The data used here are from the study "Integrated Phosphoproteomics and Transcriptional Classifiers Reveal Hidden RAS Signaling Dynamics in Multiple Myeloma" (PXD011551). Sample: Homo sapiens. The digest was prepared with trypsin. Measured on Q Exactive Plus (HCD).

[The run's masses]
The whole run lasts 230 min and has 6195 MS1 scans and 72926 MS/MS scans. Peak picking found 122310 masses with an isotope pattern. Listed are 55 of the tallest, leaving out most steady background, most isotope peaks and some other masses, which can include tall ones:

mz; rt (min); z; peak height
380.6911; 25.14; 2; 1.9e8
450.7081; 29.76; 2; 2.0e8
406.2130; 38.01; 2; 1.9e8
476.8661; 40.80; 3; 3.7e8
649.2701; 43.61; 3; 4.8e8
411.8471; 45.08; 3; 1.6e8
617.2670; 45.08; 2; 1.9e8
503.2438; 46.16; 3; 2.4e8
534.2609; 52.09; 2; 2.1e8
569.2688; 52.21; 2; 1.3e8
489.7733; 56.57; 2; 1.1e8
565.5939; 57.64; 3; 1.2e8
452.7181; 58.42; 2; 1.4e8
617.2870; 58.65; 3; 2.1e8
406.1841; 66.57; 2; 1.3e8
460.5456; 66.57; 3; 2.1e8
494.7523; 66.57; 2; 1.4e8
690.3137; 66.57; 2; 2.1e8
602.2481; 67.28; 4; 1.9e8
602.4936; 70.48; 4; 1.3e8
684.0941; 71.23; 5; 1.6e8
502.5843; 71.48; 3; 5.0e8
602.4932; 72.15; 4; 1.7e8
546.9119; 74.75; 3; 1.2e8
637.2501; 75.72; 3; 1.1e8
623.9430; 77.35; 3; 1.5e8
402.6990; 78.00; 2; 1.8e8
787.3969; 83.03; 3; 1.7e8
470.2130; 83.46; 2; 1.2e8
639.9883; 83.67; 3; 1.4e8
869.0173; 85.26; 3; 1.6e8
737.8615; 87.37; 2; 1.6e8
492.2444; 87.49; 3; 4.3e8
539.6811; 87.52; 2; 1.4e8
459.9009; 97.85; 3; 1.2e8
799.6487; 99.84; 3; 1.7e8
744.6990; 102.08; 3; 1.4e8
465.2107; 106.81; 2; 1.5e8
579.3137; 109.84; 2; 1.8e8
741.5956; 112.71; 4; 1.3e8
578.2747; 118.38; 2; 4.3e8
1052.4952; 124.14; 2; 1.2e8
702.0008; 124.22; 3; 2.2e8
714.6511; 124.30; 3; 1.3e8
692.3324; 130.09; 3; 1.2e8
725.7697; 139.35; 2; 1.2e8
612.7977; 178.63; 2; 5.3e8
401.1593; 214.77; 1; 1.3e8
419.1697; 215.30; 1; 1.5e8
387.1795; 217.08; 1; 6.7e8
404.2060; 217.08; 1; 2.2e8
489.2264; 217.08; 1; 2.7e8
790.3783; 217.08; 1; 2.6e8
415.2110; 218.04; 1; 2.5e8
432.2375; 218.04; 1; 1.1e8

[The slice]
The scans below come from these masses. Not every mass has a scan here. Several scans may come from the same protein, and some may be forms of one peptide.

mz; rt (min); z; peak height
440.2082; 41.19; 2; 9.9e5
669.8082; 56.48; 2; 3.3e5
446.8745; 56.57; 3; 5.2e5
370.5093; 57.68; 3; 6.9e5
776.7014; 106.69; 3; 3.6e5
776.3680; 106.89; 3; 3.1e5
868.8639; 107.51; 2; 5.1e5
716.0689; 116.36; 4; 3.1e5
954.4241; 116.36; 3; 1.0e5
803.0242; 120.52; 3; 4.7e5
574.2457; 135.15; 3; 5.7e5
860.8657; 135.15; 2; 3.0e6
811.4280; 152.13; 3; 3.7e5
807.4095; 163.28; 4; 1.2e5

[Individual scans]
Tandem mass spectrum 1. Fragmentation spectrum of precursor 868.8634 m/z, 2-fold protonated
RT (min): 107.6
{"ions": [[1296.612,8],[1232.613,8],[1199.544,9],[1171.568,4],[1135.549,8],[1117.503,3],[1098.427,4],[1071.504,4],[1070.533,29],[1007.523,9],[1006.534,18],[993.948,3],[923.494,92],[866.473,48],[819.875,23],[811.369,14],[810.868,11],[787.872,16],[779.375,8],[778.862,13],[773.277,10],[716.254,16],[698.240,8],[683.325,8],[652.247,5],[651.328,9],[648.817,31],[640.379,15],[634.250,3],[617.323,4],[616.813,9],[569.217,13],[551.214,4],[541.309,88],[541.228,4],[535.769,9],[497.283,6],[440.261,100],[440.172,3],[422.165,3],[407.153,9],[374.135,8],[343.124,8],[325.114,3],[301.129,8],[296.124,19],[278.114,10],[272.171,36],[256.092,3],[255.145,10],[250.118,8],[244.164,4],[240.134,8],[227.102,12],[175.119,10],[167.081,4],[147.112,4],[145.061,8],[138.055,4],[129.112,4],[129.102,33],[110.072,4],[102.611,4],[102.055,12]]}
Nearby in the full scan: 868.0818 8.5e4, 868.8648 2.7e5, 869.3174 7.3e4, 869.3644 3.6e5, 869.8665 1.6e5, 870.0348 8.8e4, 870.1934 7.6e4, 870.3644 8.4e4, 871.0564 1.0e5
Assignments:
- Imm-E, 102.055
- Imm-R, 129.112
- b2, 145.061
- y1, 175.119
- int PE, 227.102
- y2-17, 255.145
- b3-18, 256.092
- y2, 272.171
- b4-98, 343.124
- y4, 440.261
- y10(2+), 535.769
- y5, 541.309
- b6-98, 569.217
- y12-64(2+), 616.813
- y6, 640.379
- y12(2+), 648.817
- y13-98(2+), 683.325
- b7-98, 716.254
- b8-98, 773.277
- prec-98(2+), 819.875
- y8, 866.473
- y9, 923.494
- y10-64, 1006.534
- y10, 1070.533
Putative IDs:
1. GSES[Phospho]PEM[Oxidation]GPEVTPAPR 99%
Source protein: DNA-binding protein RFX5 (RFX5, P48382)

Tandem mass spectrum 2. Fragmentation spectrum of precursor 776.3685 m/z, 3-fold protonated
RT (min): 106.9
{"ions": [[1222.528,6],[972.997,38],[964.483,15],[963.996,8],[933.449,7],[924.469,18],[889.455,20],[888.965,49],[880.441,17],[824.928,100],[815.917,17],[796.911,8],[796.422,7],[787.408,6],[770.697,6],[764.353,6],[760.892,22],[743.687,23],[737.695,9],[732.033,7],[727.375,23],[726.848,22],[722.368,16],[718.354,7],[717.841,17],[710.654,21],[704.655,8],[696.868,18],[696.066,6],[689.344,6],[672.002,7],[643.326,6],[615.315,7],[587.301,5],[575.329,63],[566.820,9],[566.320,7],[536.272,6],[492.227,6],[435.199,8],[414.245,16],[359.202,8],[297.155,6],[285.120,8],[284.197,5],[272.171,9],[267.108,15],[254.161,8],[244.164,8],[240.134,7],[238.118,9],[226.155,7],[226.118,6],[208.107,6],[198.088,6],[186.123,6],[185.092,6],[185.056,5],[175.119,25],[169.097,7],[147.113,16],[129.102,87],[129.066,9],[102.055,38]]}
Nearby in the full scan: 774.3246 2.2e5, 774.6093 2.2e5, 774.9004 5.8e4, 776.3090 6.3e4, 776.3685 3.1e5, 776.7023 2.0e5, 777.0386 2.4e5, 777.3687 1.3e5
Assignments:
- Imm-E, 102.055
- b2, 129.066
- int PA, 169.097
- y1, 175.119
- int SP, 185.092
- b3-18, 198.088
- int PAA, 240.134
- int PR, 254.161
- b4-98, 285.120
- int PAQ, 297.155
- y4, 414.245
- y11-18(2+), 566.320
- y11-17(2+), 566.820
- y11(2+), 575.329
- y13(2+), 696.868
- y14(2+), 760.892
- prec-17(3+), 770.697
- y15-18(2+), 787.408
- y15(2+), 796.422
- y16-18(2+), 815.917
- y16(2+), 824.928
- y17-17(2+), 880.441
- y17(2+), 888.965
- y18(2+), 924.469
- y19-18(2+), 963.996
- y19-17(2+), 964.483
- y19(2+), 972.997
Putative IDs:
1. AGSS[Phospho]PAQGAQNEPPRLNASPAAR 70%
2. AGS[Phospho]SPAQGAQNEPPRLNASPAAR 25%
Source protein: Transcription factor 20 (TCF20, Q9UGU0)

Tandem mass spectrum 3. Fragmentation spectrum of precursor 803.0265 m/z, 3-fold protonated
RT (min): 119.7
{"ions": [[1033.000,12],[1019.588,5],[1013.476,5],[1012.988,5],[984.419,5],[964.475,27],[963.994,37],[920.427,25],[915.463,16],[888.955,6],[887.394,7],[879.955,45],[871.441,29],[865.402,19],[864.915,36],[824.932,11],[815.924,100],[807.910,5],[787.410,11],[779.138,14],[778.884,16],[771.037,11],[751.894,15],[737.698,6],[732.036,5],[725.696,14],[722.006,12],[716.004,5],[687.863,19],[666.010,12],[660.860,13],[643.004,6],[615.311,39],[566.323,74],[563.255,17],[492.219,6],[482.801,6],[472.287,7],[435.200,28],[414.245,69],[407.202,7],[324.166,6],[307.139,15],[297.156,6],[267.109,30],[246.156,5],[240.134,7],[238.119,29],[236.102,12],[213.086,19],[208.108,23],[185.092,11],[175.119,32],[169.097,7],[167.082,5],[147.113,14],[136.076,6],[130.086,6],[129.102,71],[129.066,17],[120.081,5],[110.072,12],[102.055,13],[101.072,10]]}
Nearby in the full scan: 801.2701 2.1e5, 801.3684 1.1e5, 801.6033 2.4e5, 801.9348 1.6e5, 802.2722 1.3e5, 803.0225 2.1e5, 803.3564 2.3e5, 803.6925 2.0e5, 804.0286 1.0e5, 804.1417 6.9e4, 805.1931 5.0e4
Assignments:
- a2, 101.072
- Imm-E, 102.055
- b2, 129.066
- int PA, 169.097
- y1, 175.119
- int PAA, 240.134
- y2, 246.156
- int PAQ, 297.156
- y4, 414.245
- y11-98(2+), 566.323
- y11(2+), 615.311
- y13-98(2+), 687.863
- y14-98(2+), 751.894
- y15-98(2+), 787.410
- y16-98(2+), 815.924
- y16(2+), 864.915
- y17-98(2+), 879.955
- y18-98(2+), 915.463
- y17-17(2+), 920.427
- y19-98(2+), 963.994
- y19(2+), 1012.988
Putative IDs:
1. AGSS[Phospho]PAQGAQNEPPRLNAS[Phospho]PAAR 80%
2. AGS[Phospho]SPAQGAQNEPPRLNAS[Phospho]PAAR 20%
Source protein: Transcription factor 20 (TCF20, Q9UGU0)

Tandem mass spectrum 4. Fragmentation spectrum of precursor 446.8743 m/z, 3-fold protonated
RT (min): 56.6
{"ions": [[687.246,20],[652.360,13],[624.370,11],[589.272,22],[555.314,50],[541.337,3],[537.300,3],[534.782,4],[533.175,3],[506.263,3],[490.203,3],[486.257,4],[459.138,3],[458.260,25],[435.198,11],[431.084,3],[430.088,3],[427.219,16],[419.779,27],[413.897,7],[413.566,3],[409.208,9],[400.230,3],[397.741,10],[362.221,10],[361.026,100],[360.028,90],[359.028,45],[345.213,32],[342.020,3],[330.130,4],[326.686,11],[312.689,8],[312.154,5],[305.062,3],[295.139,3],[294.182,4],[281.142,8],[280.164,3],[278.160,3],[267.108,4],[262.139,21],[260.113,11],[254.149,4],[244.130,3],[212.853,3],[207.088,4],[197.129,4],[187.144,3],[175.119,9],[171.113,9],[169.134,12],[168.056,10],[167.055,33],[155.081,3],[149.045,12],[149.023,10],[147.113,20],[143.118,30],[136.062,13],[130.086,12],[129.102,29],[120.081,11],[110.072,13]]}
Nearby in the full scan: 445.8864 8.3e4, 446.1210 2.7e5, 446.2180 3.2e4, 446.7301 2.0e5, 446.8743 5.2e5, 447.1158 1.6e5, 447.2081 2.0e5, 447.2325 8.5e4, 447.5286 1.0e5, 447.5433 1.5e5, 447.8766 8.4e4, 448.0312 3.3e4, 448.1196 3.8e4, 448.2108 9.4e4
Assignments:
- Imm-H, 110.072
- y1-18, 129.102
- y1-17, 130.086
- y1, 147.113
- y2-18, 244.130
- y2, 262.139
- y5(2+), 278.160
- int PPV, 294.182
- b6-98(2+), 295.139
- int PVD, 312.154
- y6(2+), 326.686
- int PPVD, 409.208
- b4-98, 435.198
- y4, 458.260
- int HS[Phospho]PG, 459.138
- int PPPVD, 506.263
- b4, 533.175
- y5-18, 537.300
- y5, 555.314
- b6-98, 589.272
- y6, 652.360
- b6, 687.246
Putative IDs:
1. VEHS[Phospho]PGPPPVDK 99%
Source protein: YY1-associated protein 1 (YY1AP1, Q9H869)

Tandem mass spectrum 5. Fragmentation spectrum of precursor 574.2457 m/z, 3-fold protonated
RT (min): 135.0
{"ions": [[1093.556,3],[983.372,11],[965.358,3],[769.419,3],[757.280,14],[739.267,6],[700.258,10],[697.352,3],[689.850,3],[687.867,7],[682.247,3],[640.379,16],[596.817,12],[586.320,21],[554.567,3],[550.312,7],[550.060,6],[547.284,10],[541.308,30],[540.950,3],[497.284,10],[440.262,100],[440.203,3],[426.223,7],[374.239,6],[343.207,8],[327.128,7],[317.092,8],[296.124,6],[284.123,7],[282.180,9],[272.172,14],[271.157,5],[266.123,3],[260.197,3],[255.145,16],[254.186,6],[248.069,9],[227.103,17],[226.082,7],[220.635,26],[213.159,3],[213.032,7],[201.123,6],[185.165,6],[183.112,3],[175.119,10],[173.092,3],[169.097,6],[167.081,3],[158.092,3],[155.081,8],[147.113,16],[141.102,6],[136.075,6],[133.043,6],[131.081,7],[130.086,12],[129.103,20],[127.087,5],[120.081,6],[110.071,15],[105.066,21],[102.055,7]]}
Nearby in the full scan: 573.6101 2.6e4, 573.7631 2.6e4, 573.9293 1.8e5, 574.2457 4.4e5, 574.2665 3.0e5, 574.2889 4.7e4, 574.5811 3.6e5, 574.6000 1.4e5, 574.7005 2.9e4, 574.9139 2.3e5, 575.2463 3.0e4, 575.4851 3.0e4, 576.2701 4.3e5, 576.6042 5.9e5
Compared with scan 1, the neutral mass is about 16.00 Da lighter. The peaks in common include scan 1's y1, y2, y4, y5 and y6.
Assignments:
- Imm-E, 102.055
- int GP-28, 127.087
- int PA-28, 141.102
- int GP, 155.081
- y1-17, 158.092
- int PA, 169.097
- y1, 175.119
- int VT-18, 183.112
- int VT, 201.123
- y4(2+), 220.635
- int PE, 227.103
- y2-17, 255.145
- y5(2+), 271.157
- y2, 272.172
- int GPE, 284.123
- y3, 343.207
- y4, 440.262
- y5, 541.308
- y6, 640.379
- b7-98, 700.258
- b8-98, 757.280
- y7, 769.419
- b10-98, 983.372
Putative IDs:
1. GSES[Phospho]PEMGPEVTPAPR 95%
Source protein: DNA-binding protein RFX5 (RFX5, P48382)

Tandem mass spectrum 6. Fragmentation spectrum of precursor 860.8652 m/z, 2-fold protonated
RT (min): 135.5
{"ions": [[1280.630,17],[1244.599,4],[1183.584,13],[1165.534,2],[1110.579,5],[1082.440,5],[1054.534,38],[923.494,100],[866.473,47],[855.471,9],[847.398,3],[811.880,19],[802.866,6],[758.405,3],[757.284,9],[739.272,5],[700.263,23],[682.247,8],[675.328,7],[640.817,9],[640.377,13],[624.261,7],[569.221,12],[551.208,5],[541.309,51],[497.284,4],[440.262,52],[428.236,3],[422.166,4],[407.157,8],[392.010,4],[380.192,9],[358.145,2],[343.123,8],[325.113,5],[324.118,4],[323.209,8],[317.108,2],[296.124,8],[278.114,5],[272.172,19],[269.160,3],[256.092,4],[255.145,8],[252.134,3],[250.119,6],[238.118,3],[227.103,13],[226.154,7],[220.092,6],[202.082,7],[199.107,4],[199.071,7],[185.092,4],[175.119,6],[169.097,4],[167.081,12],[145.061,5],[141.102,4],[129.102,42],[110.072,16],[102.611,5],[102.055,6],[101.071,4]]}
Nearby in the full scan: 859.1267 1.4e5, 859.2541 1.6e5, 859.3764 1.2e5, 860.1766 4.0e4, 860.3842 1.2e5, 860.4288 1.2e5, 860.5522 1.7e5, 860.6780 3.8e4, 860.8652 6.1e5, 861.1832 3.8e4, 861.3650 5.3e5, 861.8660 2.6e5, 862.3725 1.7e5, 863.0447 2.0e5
The same neutral mass as scan 5, at another charge and at about the same time. Recurring here: that scan's y1, y2, y4, y5 and y6.
Assignments:
- Imm-E, 102.055
- int PA-28, 141.102
- b2, 145.061
- int PA, 169.097
- y1, 175.119
- int TP, 199.107
- int PE, 227.103
- y2-17, 255.145
- b3-18, 256.092
- y2, 272.172
- b4-98, 343.123
- int PEM, 358.145
- y4, 440.262
- y5, 541.309
- b6-98, 569.221
- y6, 640.377
- y12(2+), 640.817
- y13-98(2+), 675.328
- b7-98, 700.263
- b8-98, 757.284
- prec-98(2+), 811.880
- y8, 866.473
- y9, 923.494
- y10, 1054.534
- b11-98, 1082.440
- y11, 1183.584
- y12, 1280.630
Putative IDs:
1. GSES[Phospho]PEMGPEVTPAPR 99%
Source protein: DNA-binding protein RFX5 (RFX5, P48382)

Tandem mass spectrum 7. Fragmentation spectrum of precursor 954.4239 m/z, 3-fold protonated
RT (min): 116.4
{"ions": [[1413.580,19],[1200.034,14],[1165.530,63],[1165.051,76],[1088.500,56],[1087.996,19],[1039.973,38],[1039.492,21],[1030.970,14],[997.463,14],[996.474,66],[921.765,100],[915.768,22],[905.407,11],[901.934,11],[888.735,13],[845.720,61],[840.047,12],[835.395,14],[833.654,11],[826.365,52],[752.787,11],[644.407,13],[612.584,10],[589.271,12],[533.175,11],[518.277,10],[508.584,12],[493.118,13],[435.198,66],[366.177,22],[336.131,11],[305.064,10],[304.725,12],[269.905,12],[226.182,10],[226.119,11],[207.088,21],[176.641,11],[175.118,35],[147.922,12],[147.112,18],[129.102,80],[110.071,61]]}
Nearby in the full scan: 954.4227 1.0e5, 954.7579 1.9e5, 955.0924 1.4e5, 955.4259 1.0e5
Compared with scan 4, the neutral mass is about 1522.65 Da heavier. Recurring here: scan 4's b4. Moved by the same mass, divided by the ion's charge: that scan's y5(2+) to 1039.492 (y18(2+) here), y6(2+) to 1087.996 (y19(2+) here).
Assignments:
- Imm-H, 110.071
- y1, 175.118
- int HS[Phospho], 305.064
- b3, 366.177
- b4-98, 435.198
- b4, 533.175
- b6-98, 589.271
- y7, 826.365
- y14(2+), 835.395
- prec-98(3+), 921.765
- y9, 996.474
- y18-17(2+), 1030.970
- y18(2+), 1039.492
- y19(2+), 1087.996
- y21(2+), 1165.051
- y12, 1413.580
Putative IDs:
1. VEHS[Phospho]PGPPPVDKQC[Carbamidomethyl]QEGLSENSAYR 90%
Source protein: YY1-associated protein 1 (YY1AP1, Q9H869)

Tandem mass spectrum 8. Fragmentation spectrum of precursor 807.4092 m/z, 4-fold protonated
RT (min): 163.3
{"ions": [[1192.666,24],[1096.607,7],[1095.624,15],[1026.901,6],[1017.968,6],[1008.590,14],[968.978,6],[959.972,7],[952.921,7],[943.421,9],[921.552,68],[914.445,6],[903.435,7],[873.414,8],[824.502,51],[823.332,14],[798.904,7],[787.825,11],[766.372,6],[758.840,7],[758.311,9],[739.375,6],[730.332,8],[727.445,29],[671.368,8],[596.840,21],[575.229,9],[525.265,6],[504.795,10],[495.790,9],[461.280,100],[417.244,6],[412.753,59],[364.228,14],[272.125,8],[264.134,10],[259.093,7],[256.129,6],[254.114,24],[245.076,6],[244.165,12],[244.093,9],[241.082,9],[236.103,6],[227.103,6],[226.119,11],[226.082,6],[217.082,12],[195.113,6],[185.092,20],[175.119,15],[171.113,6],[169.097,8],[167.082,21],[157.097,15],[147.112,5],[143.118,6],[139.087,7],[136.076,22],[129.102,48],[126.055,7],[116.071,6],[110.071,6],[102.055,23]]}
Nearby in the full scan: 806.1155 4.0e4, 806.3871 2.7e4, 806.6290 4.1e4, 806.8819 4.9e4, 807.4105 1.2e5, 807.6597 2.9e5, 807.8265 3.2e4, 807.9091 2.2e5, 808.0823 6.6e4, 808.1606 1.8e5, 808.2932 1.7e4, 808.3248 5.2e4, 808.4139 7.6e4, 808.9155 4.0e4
Assignments:
- a1, 102.055
- int GL-28, 143.118
- int PS-28, 157.097
- int PS-18, 167.082
- int PA, 169.097
- int GL, 171.113
- y1, 175.119
- int PS, 185.092
- int PP, 195.113
- int PQ, 226.119
- int PSS-18, 254.114
- int PAS, 256.129
- int PSS, 272.125
- y6(2+), 364.228
- y7(2+), 412.753
- y8(2+), 461.280
- y9-18(2+), 495.790
- y9(2+), 504.795
- b5-17, 525.265
- y11(2+), 596.840
- y6, 727.445
- b7-98, 739.375
- y7, 824.502
- y8, 921.552
- b18-17(2+), 952.921
- b19-98(2+), 968.978
- y9, 1008.590
- b19(2+), 1017.968
- y10, 1095.624
- y11, 1192.666
Putative IDs:
1. EGLKNQS[Phospho]PTEAEKPASSSLPSSPPPQLLTR 75%
Source protein: Nuclear pore complex protein Nup88 (NUP88, Q99567), if the peptide is right

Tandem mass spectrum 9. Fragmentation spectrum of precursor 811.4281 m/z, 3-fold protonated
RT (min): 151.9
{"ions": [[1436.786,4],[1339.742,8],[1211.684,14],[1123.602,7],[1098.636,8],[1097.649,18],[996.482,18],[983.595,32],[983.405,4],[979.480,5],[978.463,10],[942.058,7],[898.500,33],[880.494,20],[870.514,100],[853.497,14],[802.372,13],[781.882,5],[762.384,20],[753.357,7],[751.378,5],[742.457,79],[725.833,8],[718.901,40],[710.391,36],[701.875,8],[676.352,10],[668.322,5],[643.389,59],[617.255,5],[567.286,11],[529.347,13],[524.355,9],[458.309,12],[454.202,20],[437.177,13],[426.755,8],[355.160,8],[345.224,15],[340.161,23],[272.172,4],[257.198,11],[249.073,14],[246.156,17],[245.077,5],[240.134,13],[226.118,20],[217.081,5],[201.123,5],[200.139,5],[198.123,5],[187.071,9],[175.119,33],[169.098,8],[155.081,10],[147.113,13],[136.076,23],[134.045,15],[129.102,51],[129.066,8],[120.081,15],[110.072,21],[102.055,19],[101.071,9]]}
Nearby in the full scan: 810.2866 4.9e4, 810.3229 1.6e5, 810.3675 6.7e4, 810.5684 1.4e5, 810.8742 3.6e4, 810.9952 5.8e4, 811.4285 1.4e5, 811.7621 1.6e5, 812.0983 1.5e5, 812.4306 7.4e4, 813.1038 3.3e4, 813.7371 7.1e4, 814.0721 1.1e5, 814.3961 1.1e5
Assignments:
- Imm-Q, 101.071
- Imm-E, 102.055
- int GA, 129.066
- b2(2+), 129.102
- int PG, 155.081
- int AP, 169.098
- y1, 175.119
- int ES, 217.081
- int APG, 226.118
- y2, 246.156
- b2, 257.198
- int PGAN, 340.161
- y3, 345.224
- int PGANN, 454.202
- y4, 458.309
- b5-98, 524.355
- y5, 529.347
- int PGANNL, 567.286
- y6, 643.389
- b13(2+), 668.322
- b14-98(2+), 676.352
- y14-17(2+), 710.391
- y14(2+), 718.901
- y7, 742.457
- b6, 751.378
- b15(2+), 781.882
- y8-17, 853.497
- y8, 870.514
- b9-98, 898.500
- b9-18, 978.463
- b19-17(2+), 979.480
- y9, 983.595
- b9, 996.482
- y10, 1097.649
- b12-98, 1123.602
- y11, 1211.684
- y13, 1339.742
- y14, 1436.786
Putative IDs:
1. KKS[Phospho]VVESSAPGANNLQVNALVAR 95%
2. KKSVVES[Phospho]SAPGANNLQVNALVAR 5%
Source protein: DNA-binding protein RFX5 (RFX5, P48382)

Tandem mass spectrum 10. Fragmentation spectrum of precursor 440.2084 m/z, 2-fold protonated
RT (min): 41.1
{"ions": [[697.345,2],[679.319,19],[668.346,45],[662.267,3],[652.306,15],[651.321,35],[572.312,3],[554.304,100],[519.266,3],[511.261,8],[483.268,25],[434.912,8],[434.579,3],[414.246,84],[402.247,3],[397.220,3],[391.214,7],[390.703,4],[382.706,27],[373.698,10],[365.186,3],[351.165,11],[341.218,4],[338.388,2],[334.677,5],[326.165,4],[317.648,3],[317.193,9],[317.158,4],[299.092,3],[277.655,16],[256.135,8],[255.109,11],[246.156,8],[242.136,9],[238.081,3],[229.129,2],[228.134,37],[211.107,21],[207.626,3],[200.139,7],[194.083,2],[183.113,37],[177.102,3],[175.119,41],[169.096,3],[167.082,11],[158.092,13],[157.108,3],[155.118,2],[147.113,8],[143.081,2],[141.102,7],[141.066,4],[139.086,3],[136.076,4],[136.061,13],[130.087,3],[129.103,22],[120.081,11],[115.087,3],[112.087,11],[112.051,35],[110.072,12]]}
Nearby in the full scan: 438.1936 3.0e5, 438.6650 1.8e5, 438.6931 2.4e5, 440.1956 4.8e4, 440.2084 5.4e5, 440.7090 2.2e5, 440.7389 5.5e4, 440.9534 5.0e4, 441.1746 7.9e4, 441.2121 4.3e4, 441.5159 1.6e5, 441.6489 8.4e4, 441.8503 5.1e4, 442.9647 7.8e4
Assignments:
- Imm-R-17, 112.087
- int AA-28, 115.087
- int PA-28, 141.102
- int AA, 143.081
- y1-18, 157.108
- y1-17, 158.092
- int PA, 169.096
- y1, 175.119
- a2, 200.139
- y4(2+), 207.626
- b2-17, 211.107
- b2, 228.134
- y2-17, 229.129
- y5-98(2+), 242.136
- y2, 246.156
- y6-98(2+), 277.655
- y3, 317.193
- y7-98(2+), 334.677
- prec-98(2+), 391.214
- y4-17, 397.220
- y4, 414.246
- y5-98, 483.268
- y6-98, 554.304
- y7-98, 668.346
Putative IDs:
1. LNAS[Phospho]PAAR 99%
Source protein: Transcription factor 20 (TCF20, Q9UGU0)

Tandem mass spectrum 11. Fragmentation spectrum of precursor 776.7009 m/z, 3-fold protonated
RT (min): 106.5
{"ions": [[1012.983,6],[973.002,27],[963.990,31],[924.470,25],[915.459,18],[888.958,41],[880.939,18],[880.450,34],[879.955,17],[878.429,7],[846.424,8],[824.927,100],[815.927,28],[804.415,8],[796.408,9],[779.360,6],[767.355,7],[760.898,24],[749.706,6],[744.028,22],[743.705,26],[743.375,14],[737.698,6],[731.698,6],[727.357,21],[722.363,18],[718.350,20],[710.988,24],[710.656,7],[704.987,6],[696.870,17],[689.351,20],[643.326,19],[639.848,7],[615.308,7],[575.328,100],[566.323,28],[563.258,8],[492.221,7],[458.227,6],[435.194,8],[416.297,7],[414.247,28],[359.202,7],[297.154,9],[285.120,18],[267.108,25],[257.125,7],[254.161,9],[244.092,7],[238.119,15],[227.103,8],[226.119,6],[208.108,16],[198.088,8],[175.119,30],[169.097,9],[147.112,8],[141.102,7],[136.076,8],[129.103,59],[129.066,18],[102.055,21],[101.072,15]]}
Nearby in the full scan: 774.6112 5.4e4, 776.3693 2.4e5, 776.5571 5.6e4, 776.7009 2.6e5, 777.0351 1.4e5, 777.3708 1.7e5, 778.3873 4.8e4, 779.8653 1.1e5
Assignments:
- a2, 101.072
- Imm-E, 102.055
- b2, 129.066
- int PA-28, 141.102
- int PA, 169.097
- y1, 175.119
- b3-18, 198.088
- int EP, 227.103
- int NE, 244.092
- int PR, 254.161
- int AQG, 257.125
- b4-98, 285.120
- int PAQ, 297.154
- y4, 414.247
- y11-18(2+), 566.323
- y11(2+), 575.328
- y12(2+), 639.848
- y13(2+), 696.870
- prec-98(3+), 743.705
- y14(2+), 760.898
- y16-18(2+), 815.927
- y16(2+), 824.927
- y17-18(2+), 879.955
- y17-17(2+), 880.450
- y17(2+), 888.958
- y18(2+), 924.470
- y19-18(2+), 963.990
- y19(2+), 973.002
Putative IDs:
1. AGSS[Phospho]PAQGAQNEPPRLNASPAAR with an M+1 precursor 65%
2. AGS[Phospho]SPAQGAQNEPPRLNASPAAR with an M+1 precursor 35%
Source protein: Transcription factor 20 (TCF20, Q9UGU0)

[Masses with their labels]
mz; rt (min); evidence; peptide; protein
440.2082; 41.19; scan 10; LNAS[Phospho]PAAR; TCF20
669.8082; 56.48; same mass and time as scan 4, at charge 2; VEHS[Phospho]PGPPPVDK; YY1AP1
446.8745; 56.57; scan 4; VEHS[Phospho]PGPPPVDK; YY1AP1
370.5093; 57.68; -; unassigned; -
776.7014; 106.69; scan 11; AGSS[Phospho]PAQGAQNEPPRLNASPAAR with an M+1 precursor (site uncertain); TCF20
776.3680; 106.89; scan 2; AGSS[Phospho]PAQGAQNEPPRLNASPAAR (site uncertain); TCF20
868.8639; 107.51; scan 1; GSES[Phospho]PEM[Oxidation]GPEVTPAPR; RFX5
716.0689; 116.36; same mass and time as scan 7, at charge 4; VEHS[Phospho]PGPPPVDKQC[Carbamidomethyl]QEGLSENSAYR; YY1AP1
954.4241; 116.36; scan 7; VEHS[Phospho]PGPPPVDKQC[Carbamidomethyl]QEGLSENSAYR; YY1AP1
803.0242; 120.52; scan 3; AGSS[Phospho]PAQGAQNEPPRLNAS[Phospho]PAAR (site uncertain); TCF20
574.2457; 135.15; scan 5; GSES[Phospho]PEMGPEVTPAPR; RFX5
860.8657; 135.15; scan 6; GSES[Phospho]PEMGPEVTPAPR; RFX5
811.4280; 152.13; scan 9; KKS[Phospho]VVESSAPGANNLQVNALVAR (site uncertain); RFX5
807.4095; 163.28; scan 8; EGLKNQS[Phospho]PTEAEKPASSSLPSSPPPQLLTR (uncertain); NUP88, if the peptide is right

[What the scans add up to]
- Scans 1, 5, 6 and 9: 2 peptides of DNA-binding protein RFX5 (RFX5, P48382). These scans cover residues 182-197 and 306-328 of its 616 residues.
- Scans 2, 3, 10 and 11: 2 peptides of Transcription factor 20 (TCF20, Q9UGU0). These scans cover residues 556-578 of its 1960 residues.
- Scans 4 and 7: 2 peptides of YY1-associated protein 1 (YY1AP1, Q9H869). These scans cover residues 721-745 of its 796 residues.